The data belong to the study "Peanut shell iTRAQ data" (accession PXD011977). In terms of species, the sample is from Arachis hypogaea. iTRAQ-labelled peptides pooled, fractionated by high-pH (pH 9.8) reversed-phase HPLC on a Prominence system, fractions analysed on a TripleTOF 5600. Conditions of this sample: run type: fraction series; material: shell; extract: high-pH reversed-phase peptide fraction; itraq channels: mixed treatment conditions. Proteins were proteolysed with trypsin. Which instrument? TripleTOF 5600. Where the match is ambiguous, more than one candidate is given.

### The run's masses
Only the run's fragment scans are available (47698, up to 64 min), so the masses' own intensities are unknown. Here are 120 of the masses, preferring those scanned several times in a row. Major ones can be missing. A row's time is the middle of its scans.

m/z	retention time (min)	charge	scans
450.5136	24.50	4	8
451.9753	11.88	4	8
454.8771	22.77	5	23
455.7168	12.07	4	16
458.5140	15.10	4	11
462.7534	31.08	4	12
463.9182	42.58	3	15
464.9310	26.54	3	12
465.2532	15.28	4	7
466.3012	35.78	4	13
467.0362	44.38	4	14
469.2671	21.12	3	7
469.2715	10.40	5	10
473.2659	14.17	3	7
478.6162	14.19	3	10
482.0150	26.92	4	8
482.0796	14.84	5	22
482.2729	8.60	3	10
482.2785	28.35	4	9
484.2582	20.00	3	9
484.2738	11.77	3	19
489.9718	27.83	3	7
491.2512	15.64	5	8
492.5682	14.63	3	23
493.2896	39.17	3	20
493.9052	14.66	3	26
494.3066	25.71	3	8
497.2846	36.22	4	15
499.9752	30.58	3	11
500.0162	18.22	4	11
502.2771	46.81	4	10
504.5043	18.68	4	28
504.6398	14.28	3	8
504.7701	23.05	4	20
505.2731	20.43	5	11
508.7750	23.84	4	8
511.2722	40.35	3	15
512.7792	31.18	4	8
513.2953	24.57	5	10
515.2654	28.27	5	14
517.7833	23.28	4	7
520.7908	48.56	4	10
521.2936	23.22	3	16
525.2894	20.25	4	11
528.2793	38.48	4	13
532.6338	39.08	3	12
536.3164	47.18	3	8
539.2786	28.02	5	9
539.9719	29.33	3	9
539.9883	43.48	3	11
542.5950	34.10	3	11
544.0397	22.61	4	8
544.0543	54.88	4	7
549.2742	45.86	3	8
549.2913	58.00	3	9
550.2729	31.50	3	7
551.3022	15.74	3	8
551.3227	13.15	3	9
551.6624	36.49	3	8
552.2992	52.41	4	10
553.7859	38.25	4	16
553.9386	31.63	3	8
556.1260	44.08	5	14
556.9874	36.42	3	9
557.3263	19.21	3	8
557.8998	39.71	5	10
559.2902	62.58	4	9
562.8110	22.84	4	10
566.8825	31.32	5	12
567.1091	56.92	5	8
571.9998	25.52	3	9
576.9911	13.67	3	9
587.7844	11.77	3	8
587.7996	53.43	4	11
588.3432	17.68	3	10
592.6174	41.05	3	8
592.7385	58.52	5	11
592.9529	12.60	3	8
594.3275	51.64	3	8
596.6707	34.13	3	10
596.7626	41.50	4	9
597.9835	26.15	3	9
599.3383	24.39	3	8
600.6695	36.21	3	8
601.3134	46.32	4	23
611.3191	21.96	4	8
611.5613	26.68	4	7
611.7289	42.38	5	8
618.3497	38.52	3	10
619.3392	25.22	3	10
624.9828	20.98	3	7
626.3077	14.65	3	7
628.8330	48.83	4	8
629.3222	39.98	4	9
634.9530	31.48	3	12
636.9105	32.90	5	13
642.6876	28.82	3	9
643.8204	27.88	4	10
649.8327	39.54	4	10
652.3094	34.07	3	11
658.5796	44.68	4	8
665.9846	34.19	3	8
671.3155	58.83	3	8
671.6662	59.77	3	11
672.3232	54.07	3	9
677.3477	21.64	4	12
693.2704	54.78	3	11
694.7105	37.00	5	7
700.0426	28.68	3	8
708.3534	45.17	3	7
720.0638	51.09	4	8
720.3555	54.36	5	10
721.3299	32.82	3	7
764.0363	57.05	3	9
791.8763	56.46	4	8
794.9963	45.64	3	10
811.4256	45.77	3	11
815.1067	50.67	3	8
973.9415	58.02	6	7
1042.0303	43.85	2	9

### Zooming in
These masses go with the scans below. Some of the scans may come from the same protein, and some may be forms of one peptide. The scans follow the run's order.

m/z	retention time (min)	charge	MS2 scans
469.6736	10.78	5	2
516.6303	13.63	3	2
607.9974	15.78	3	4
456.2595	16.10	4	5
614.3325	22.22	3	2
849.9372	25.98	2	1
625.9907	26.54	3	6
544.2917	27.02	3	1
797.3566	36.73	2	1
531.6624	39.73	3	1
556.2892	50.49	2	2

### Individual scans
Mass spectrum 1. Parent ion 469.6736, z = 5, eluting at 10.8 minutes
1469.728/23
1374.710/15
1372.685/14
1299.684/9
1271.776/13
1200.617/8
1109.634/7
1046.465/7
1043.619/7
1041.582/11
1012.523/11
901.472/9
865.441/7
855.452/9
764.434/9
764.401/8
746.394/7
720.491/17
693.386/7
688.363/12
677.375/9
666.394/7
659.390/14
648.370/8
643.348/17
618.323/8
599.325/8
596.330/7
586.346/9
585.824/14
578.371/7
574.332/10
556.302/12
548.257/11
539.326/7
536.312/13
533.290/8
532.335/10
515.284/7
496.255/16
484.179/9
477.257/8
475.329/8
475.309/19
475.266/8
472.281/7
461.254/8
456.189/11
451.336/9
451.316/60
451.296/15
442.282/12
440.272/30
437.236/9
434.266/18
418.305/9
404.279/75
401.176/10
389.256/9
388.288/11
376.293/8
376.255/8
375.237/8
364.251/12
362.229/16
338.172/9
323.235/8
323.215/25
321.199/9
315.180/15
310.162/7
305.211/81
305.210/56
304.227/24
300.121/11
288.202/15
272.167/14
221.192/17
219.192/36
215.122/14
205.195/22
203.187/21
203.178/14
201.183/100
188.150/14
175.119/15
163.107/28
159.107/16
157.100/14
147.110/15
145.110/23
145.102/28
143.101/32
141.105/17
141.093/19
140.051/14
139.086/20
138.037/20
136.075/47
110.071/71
Identified fragments: nothing assigned
Peptide call: none found

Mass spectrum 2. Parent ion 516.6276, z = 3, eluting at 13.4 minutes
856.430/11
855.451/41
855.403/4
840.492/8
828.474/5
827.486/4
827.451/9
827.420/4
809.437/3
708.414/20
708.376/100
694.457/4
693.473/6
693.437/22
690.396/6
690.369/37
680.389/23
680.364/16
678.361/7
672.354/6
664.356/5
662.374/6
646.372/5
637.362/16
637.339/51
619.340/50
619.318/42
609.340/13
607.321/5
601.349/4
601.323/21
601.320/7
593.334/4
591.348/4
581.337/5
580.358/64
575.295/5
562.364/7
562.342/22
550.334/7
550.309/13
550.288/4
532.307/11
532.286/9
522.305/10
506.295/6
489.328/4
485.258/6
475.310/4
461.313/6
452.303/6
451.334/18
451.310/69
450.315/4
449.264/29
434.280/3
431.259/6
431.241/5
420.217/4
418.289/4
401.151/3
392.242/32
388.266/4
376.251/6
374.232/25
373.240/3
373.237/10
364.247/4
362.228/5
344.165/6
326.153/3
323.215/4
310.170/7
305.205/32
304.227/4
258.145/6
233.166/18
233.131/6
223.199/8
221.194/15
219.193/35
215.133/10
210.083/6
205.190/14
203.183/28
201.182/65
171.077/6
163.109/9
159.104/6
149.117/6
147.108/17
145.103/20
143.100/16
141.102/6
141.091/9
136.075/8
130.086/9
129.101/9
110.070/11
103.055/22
Identified fragments: 305.205 is intact tag; 364.247 is a1; 392.242 is b1; 431.259 is b2-H2O; 434.280 is y1-NH3; 449.264 is b2; 451.310 is y1; 522.305 is a3; 532.307 is b3-H2O; 550.309 is b3; 562.342 is y2-H2O; 580.358 is y2; 609.340 is a4; 619.340 is b4-H2O; 637.339 is b4; 680.389 is a5; 690.369 is b5-H2O; 693.437 is y3; 708.376 is b5; 827.451 is a6; 840.492 is y4; 855.451 is b6
Peptide call: (itraq8)-SGTSAFLEK(itraq8)
Estimated confidence: high, 99%
Source protein: Endoplasmin homolog (Ahy_A07g034704, A0A445CCH7)

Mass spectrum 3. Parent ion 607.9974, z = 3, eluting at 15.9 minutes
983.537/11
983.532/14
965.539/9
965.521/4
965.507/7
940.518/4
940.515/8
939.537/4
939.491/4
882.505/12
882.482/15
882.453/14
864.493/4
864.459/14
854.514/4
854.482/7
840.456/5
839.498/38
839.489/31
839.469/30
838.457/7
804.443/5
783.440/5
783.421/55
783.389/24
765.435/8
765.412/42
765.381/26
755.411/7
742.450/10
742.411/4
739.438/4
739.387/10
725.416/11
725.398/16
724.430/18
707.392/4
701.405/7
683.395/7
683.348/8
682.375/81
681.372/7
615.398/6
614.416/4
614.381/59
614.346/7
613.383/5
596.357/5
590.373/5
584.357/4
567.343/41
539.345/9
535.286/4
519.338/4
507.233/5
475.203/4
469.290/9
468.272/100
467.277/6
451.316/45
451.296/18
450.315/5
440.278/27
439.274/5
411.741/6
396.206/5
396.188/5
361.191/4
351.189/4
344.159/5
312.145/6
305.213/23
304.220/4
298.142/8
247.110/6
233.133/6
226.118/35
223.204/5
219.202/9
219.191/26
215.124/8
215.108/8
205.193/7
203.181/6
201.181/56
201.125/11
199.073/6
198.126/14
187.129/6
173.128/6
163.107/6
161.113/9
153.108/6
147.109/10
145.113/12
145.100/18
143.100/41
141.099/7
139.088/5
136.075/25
Identified fragments: 136.075 is Imm-Y; 173.128 is int TV-CO; 198.126 is int PQ-CO; 201.125 is int TV; 226.118 is int PQ; 305.213 is intact tag; 411.741 is y4-NH3(2+); 440.278 is a1; 451.316 is y1; 468.272 is b1; 539.345 is a2; 567.343 is b2; 614.381 is y2; 682.375 is b3; 724.430 is y3-H2O; 725.416 is y3-NH3; 742.450 is y3; 765.412 is b4-H2O; 783.421 is b4; 839.489 is y4; 854.482 is a5; 864.493 is b5-H2O; 882.482 is b5; 940.518 is y5; 965.521 is b6-H2O; 983.537 is b6
Peptide call: (itraq8)-YVDTVTPQYK(itraq8)
Estimated confidence: high, 99%
Source protein: ATP synthase subunit d, mitochondrial (Ahy_A09g041504, A0A444XT34)

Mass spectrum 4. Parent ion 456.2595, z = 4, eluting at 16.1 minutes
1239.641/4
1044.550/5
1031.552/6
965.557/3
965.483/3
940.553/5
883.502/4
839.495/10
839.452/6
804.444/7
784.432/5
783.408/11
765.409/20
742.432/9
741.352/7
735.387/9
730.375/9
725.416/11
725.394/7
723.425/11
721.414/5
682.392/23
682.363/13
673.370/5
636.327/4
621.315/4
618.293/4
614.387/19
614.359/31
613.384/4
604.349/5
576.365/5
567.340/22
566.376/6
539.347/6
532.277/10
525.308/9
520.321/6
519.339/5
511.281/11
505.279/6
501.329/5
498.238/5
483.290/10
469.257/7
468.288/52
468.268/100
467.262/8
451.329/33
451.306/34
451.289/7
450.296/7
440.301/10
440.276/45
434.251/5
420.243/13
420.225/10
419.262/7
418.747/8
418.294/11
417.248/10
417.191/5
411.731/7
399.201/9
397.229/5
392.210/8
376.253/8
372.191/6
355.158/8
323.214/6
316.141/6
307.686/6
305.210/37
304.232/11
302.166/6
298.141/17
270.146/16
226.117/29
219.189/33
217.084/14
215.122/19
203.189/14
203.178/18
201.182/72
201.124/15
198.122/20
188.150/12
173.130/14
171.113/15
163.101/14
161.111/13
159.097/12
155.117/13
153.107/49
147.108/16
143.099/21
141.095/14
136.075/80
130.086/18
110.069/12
Same neutral mass as scan 3, in a different charge state and at about the same time. Recurring here: scan 3's b1, b2, b3, b4, y2 and y4.
Identified fragments: 136.075 is Imm-Y; 302.166 is int TVT; 305.210 is intact tag; 307.686 is y2(2+); 411.731 is y4-NH3(2+); 417.191 is int DTVT; 420.243 is y4(2+); 440.276 is a1; 451.329 is y1; 468.268 is b1; 511.281 is y6-H2O(2+); 520.321 is y6(2+); 539.347 is a2; 567.340 is b2; 614.387 is y2; 682.363 is b3; 725.416 is y3-NH3; 742.432 is y3; 765.409 is b4-H2O; 783.408 is b4; 839.495 is y4; 940.553 is y5; 965.557 is b6-H2O
Peptide call: (itraq8)-YVDTVTPQYK(itraq8)
Estimated confidence: high, 99%
Source protein: ATP synthase subunit d, mitochondrial (Ahy_A09g041504, A0A444XT34)

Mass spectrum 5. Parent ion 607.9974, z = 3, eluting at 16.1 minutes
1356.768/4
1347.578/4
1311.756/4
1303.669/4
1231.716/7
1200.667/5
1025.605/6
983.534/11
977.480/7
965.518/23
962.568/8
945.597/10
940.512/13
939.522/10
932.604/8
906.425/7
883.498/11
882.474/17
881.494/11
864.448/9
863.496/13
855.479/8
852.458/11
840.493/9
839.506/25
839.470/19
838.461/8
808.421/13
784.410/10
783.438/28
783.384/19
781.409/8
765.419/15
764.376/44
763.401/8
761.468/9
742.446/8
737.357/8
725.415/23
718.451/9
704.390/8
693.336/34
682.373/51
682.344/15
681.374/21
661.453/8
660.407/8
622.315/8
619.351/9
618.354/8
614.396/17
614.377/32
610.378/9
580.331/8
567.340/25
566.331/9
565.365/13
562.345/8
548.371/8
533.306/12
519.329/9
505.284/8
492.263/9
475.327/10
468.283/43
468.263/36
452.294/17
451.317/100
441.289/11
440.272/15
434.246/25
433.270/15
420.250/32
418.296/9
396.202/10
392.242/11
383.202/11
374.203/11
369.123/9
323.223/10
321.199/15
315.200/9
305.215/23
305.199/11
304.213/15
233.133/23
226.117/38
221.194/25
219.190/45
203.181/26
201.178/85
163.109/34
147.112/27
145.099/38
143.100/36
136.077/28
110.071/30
Same precursor as scan 3 and at about the same time. Shared peaks include scan 3's b4, b5, b6, y1, y2, y3, y4 and y5.
Identified fragments: 136.077 is Imm-Y; 305.215 is intact tag; 420.250 is y4(2+); 440.272 is a1; 451.317 is y1; 468.283 is b1; 567.340 is b2; 614.377 is y2; 619.351 is y8-H2O(2+); 682.373 is b3; 725.415 is y3-NH3; 742.446 is y3; 765.419 is b4-H2O; 783.438 is b4; 839.506 is y4; 864.448 is b5-H2O; 882.474 is b5; 940.512 is y5; 965.518 is b6-H2O; 983.534 is b6
Peptide call: (itraq8)-YVDTVTPQYK(itraq8)
Estimated confidence: high, 99%
Source protein: ATP synthase subunit d, mitochondrial (Ahy_A09g041504, A0A444XT34)

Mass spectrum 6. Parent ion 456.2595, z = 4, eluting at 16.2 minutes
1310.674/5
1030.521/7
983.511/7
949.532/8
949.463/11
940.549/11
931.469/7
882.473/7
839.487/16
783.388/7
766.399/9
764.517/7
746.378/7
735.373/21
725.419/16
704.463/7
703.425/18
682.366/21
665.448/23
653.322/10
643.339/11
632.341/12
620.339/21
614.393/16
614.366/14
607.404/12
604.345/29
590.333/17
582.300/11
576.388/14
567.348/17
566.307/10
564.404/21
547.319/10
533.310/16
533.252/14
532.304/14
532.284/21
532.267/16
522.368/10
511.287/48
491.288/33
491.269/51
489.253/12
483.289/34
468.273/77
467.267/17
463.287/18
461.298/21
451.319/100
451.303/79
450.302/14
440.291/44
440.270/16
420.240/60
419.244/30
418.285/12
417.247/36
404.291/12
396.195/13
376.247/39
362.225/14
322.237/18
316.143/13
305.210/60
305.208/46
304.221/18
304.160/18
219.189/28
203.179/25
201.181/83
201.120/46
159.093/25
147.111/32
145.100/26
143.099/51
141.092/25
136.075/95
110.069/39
The same precursor as scan 4 and at about the same time. Recurring here: that scan's b1, b2, b3, y1, y2, y4, y4(2+) and y5.
Identified fragments: 136.075 is Imm-Y; 305.210 is intact tag; 316.143 is int VDT; 420.240 is y4(2+); 440.291 is a1; 451.319 is y1; 468.273 is b1; 511.287 is y6-H2O(2+); 567.348 is b2; 614.393 is y2; 682.366 is b3; 725.419 is y3-NH3; 783.388 is b4; 839.487 is y4; 882.473 is b5; 940.549 is y5; 983.511 is b6
Peptide call: (itraq8)-YVDTVTPQYK(itraq8)
Estimated confidence: high, 99%
Source protein: ATP synthase subunit d, mitochondrial (Ahy_A09g041504, A0A444XT34)

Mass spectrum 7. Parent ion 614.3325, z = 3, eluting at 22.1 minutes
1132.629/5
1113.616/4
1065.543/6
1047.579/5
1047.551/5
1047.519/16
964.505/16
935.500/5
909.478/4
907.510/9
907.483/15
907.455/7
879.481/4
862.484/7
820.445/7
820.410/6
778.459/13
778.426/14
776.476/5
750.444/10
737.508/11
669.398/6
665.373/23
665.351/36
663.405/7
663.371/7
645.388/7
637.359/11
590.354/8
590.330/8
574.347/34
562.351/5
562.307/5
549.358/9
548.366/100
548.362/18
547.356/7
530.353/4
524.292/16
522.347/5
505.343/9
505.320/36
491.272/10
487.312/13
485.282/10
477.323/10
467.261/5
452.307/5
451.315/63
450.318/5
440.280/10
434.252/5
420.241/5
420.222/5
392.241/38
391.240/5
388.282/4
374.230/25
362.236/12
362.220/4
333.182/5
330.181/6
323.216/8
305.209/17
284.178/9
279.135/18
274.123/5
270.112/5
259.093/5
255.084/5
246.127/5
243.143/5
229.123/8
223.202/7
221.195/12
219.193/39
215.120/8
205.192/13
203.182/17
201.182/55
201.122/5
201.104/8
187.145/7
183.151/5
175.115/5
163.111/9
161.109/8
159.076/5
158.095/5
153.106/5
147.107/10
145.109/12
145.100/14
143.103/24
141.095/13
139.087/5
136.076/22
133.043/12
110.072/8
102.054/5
Identified fragments: 102.054 is Imm-E; 133.043 is Imm-C(cam); 305.209 is intact tag; 392.241 is b1; 451.315 is y1; 477.323 is a2; 487.312 is b2-H2O; 505.320 is b2; 530.353 is y2-H2O; 548.366 is y2; 637.359 is a3; 645.388 is y3-H2O; 663.405 is y3; 665.351 is b3; 750.444 is a4; 776.476 is y4; 778.459 is b4; 879.481 is a5; 907.483 is b5; 964.505 is b6; 1047.551 is b7-H2O; 1065.543 is b7
Peptide call: (itraq8)-SLC(cam)LEGTLDPK(itraq8)
Estimated confidence: high, 99%
Source protein: Subtilisin-like protease SBT1.3 (Ahy_B09g100183, A0A444XX17)

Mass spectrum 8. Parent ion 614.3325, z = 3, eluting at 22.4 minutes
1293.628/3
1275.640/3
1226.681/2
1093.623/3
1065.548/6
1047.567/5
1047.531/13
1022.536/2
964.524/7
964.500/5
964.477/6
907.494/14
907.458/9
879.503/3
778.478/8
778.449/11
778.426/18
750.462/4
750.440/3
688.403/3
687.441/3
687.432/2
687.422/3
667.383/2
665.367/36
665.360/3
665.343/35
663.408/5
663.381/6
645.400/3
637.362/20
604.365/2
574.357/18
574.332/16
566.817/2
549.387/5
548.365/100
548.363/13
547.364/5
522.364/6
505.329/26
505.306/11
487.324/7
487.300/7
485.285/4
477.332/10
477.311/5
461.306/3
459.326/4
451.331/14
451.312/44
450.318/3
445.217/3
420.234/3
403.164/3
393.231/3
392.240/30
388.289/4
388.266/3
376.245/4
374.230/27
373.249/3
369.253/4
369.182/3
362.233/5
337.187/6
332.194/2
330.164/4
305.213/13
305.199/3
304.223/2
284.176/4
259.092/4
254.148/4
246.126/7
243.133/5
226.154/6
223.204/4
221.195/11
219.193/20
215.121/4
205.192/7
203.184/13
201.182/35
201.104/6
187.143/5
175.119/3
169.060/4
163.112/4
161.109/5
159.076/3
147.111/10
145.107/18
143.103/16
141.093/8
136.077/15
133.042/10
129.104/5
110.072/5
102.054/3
The same precursor as scan 7 and at about the same time. Shared peaks include that scan's b3, b4, b5, b6, b7, y1, y2 and y3.
Identified fragments: 102.054 is Imm-E; 133.042 is Imm-C(cam); 226.154 is y1(2+); 305.213 is intact tag; 330.164 is int TLD; 332.194 is y3(2+); 392.240 is b1; 403.164 is int C(cam)LE; 451.312 is y1; 477.332 is a2; 487.324 is b2-H2O; 505.329 is b2; 548.365 is y2; 637.362 is a3; 645.400 is y3-H2O; 663.408 is y3; 665.360 is b3; 750.440 is a4; 778.449 is b4; 907.494 is b5; 964.500 is b6; 1047.531 is b7-H2O; 1065.548 is b7; 1275.640 is b9-H2O; 1293.628 is b9
Peptide call: (itraq8)-SLC(cam)LEGTLDPK(itraq8)
Estimated confidence: high, 99%
Source protein: Subtilisin-like protease SBT1.3 (Ahy_B09g100183, A0A444XX17)

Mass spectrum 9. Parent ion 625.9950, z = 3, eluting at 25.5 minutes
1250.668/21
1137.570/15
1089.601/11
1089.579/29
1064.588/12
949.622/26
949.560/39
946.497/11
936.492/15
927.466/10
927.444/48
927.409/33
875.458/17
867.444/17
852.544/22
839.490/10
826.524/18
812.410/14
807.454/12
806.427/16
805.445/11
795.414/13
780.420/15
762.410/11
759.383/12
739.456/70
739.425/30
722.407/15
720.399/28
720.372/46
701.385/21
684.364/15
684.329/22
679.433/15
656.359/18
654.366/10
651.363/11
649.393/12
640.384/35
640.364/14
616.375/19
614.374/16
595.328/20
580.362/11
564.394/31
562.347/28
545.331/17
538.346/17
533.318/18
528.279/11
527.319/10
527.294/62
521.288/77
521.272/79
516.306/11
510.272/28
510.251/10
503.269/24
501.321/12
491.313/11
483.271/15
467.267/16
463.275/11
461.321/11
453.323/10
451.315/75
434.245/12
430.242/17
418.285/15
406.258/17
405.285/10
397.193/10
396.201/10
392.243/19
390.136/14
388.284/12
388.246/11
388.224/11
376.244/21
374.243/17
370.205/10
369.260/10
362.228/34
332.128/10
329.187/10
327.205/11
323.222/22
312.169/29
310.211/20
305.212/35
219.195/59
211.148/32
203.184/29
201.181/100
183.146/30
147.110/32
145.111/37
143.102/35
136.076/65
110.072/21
Identified fragments: 136.076 is Imm-Y; 305.212 is intact tag; 310.211 is int PIV; 312.169 is y3-NH3; 329.187 is y3; 406.258 is b1; 430.242 is y4; 503.269 is b2-H2O; 510.272 is y5-NH3; 521.288 is b2; 527.294 is y5; 640.384 is y6; 656.359 is a3; 684.364 is b3; 722.407 is y7-NH3; 739.456 is y7; 795.414 is b4-NH3; 812.410 is b4; 852.544 is y8; 927.444 is b5; 949.560 is y9; 1064.588 is y10; 1137.570 is b7
Peptide call: (itraq8)-TDYQDPIVLPTGPR
Estimated confidence: high, 99%
Source protein: Magnesium transporter (Ahy_A03g016453, A0A445E3B7)

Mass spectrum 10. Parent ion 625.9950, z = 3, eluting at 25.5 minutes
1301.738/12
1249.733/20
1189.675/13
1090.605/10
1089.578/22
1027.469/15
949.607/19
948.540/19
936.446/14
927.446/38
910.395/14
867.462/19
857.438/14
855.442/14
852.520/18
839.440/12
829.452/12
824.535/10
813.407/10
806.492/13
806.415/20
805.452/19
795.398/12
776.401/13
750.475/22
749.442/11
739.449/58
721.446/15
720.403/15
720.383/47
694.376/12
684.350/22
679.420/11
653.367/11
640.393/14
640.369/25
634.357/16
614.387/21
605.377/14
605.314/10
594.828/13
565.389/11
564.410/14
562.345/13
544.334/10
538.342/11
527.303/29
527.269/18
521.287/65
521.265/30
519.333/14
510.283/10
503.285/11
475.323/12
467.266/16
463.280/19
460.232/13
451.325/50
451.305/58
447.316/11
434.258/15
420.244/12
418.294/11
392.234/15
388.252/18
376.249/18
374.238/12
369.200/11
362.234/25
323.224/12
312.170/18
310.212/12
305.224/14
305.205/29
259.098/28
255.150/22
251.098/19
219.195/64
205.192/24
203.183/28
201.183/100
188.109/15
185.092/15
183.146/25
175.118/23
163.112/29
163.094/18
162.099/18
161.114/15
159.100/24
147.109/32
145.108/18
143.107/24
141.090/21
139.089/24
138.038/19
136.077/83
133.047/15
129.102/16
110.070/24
The same precursor as scan 9 and at about the same time. Shared peaks include scan 9's b2, b3, b5, y5, y6 and y7.
Identified fragments: 136.077 is Imm-Y; 175.118 is y1; 255.150 is y2-NH3; 310.212 is int PIV; 312.170 is y3-NH3; 503.285 is b2-H2O; 510.283 is y5-NH3; 521.287 is b2; 527.303 is y5; 640.369 is y6; 684.350 is b3; 721.446 is y7-H2O; 739.449 is y7; 795.398 is b4-NH3; 852.520 is y8; 910.395 is b5-NH3; 927.446 is b5; 949.607 is y9
Peptide call: (itraq8)-TDYQDPIVLPTGPR
Estimated confidence: high, 99%
Source protein: Magnesium transporter (Ahy_A03g016453, A0A445E3B7)

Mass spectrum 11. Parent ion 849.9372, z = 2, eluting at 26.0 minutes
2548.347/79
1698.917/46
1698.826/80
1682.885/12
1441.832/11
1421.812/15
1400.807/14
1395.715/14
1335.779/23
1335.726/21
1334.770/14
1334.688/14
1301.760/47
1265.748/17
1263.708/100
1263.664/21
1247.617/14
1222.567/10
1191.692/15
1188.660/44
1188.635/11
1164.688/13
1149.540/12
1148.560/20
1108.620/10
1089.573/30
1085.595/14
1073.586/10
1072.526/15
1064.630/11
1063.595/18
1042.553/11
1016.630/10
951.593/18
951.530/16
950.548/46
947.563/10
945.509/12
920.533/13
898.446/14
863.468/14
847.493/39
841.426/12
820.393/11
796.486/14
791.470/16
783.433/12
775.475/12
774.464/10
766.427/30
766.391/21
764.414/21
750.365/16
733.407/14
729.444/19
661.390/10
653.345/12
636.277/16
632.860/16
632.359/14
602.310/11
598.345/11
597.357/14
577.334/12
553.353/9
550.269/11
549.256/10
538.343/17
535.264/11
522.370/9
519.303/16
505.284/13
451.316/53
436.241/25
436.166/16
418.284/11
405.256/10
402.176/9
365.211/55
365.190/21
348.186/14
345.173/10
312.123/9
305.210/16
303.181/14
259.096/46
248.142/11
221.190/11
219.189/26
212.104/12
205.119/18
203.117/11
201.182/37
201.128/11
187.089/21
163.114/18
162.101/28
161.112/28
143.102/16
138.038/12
Identified fragments: 201.128 is b2; 305.210 is intact tag; 348.186 is b3; 451.316 is y1; 522.370 is y2; 636.277 is b5; 766.427 is y4; 820.393 is b7; 841.426 is precursor-NH3(2+); 950.548 is y6; 1063.595 is y7; 1191.692 is y8; 1334.688 is y9-NH3; 1698.917 is precursor
Peptide call: TVFC(cam)QIALDEAK(itraq8)
Estimated confidence: fairly high, 90%
Source protein: Transmembrane 9 superfamily member (Ahy_A03g010695, A0A445DN75)

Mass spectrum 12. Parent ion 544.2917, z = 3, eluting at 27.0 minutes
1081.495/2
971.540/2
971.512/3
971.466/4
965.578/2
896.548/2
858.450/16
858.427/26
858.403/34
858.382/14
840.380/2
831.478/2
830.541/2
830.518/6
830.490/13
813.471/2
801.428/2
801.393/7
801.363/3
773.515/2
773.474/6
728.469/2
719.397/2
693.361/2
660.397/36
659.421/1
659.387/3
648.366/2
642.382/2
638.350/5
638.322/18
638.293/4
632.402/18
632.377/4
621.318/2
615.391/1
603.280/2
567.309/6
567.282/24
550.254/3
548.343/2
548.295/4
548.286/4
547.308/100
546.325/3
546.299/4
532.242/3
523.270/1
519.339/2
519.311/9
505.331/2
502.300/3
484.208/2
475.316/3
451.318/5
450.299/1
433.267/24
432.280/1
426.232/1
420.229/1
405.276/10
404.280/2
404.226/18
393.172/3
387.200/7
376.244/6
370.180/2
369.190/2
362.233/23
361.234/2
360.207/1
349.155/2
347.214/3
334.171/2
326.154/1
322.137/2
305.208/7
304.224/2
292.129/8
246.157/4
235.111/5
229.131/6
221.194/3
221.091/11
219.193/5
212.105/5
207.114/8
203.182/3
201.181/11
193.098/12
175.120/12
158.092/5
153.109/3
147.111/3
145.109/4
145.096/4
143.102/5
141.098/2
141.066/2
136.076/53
Identified fragments: 136.076 is Imm-Y; 158.092 is y1-NH3; 175.120 is y1; 193.098 is int GY-CO; 207.114 is int YA-CO; 221.091 is int GY; 229.131 is y2-NH3; 235.111 is int YA; 246.157 is y2; 292.129 is int GYA; 305.208 is intact tag; 322.137 is int YGT; 334.171 is int LGY; 347.214 is y3; 362.233 is b1; 387.200 is y4-NH3; 393.172 is int AYGT; 404.226 is y4; 405.276 is a2; 433.267 is b2; 519.311 is a3; 547.308 is b3; 550.254 is y5-NH3; 567.282 is y5; 621.318 is y6-NH3; 632.402 is a4; 638.322 is y6; 642.382 is b4-H2O; 660.397 is b4; 773.474 is b5; 801.393 is y7; 813.471 is b6-NH3; 830.490 is b6; 840.380 is y8-H2O; 858.403 is y8; 971.512 is y9
Peptide call: (itraq8)-GANLLGYAYGTAR
Estimated confidence: high, 99%
Source protein: Subtilisin-like protease SBT1.3 (Ahy_B09g100183, A0A444XX17)

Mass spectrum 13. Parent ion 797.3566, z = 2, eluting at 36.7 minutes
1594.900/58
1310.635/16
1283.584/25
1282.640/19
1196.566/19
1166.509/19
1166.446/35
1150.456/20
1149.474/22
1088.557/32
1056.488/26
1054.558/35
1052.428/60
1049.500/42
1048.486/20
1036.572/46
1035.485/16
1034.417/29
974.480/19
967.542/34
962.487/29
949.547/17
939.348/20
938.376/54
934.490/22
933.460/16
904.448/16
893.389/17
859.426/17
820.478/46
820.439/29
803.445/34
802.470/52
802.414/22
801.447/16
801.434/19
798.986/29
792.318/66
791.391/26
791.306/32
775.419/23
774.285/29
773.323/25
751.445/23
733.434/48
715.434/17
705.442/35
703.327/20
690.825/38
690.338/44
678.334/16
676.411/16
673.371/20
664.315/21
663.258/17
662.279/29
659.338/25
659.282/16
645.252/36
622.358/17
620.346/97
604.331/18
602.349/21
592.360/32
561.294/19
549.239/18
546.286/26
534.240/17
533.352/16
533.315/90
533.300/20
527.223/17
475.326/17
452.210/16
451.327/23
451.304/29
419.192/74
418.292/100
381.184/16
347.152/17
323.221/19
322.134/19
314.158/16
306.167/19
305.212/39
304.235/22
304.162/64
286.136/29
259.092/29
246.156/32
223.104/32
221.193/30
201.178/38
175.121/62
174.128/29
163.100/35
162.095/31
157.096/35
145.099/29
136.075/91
Identified fragments: nothing assigned
Peptide call: no reliable match

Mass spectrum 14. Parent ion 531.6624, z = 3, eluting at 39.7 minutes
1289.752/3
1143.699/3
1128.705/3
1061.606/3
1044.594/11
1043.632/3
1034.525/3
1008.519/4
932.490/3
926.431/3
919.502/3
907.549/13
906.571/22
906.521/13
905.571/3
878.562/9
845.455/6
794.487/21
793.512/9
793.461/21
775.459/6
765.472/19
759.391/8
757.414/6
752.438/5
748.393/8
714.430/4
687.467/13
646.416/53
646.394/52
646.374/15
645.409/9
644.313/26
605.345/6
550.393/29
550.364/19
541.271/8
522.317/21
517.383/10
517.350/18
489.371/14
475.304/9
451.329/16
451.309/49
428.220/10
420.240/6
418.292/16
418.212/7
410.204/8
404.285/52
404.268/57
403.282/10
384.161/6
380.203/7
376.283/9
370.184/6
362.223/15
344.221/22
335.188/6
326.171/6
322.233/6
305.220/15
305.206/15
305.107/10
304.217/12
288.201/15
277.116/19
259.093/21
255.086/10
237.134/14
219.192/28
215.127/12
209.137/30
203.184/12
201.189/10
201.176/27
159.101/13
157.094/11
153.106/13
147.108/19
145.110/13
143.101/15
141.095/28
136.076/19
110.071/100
Identified fragments: 110.071 is Imm-H; 305.220 is intact tag; 344.221 is y3(2+); 376.283 is a1; 404.285 is b1; 451.329 is y1; 489.371 is a2; 522.317 is b6(2+); 550.393 is y2; 646.416 is b3; 687.467 is y3; 775.459 is b4-H2O; 878.562 is a5; 906.571 is b5; 1043.632 is b6
Peptide call: (itraq8)-VLEFLHVK(itraq8)
Estimated confidence: high, 99%
Source protein: Elongation factor P (Ahy_B04g071471, A0A444ZKS3)

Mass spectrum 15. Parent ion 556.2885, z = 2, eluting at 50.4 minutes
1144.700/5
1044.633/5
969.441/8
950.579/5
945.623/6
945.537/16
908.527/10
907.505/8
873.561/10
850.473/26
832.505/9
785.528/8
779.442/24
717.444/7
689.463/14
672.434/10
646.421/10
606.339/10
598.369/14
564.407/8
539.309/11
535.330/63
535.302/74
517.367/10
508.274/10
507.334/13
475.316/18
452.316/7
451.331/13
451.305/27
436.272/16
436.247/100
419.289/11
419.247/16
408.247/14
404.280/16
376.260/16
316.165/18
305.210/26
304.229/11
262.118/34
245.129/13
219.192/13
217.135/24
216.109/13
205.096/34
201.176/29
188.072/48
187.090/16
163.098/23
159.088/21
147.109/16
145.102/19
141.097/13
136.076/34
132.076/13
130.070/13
Identified fragments: 187.090 is y1-H2O; 205.096 is y1; 262.118 is y2; 305.210 is intact tag; 316.165 is int PFA; 408.247 is a1; 436.247 is b1; 507.334 is a2; 535.330 is b2; 779.442 is b4; 850.473 is b5; 907.505 is b6
Peptide call: (itraq8)-MVPFAGW
Estimated confidence: high, 99%
Source protein: Aminomethyltransferase (Ahy_B04g069470, A0A444ZCQ0)

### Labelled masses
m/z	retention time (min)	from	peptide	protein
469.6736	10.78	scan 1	unknown	-
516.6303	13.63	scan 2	(itraq8)-SGTSAFLEK(itraq8)	Endoplasmin homolog (A0A445CCH7)
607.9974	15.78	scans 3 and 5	(itraq8)-YVDTVTPQYK(itraq8)	ATP synthase subunit d, mitochondrial (A0A444XT34)
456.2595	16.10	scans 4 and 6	(itraq8)-YVDTVTPQYK(itraq8)	ATP synthase subunit d, mitochondrial (A0A444XT34)
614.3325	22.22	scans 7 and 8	(itraq8)-SLC(cam)LEGTLDPK(itraq8)	Subtilisin-like protease SBT1.3 (A0A444XX17)
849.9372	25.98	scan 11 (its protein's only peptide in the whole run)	TVFC(cam)QIALDEAK(itraq8)	Transmembrane 9 superfamily member (A0A445DN75) (rests on one peptide)
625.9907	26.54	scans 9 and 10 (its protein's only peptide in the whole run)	(itraq8)-TDYQDPIVLPTGPR	Magnesium transporter (A0A445E3B7) (rests on one peptide)
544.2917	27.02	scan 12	(itraq8)-GANLLGYAYGTAR	Subtilisin-like protease SBT1.3 (A0A444XX17)
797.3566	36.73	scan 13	unknown	-
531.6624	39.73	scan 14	(itraq8)-VLEFLHVK(itraq8)	Elongation factor P (A0A444ZKS3)
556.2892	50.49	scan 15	(itraq8)-MVPFAGW	Aminomethyltransferase (A0A444ZCQ0)

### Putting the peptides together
- Scans 7, 8 and 12: 2 peptides of Subtilisin-like protease SBT1.3 (Ahy_B09g100183, A0A444XX17). These scans cover residues 246-258 and 406-416 of its 785 residues.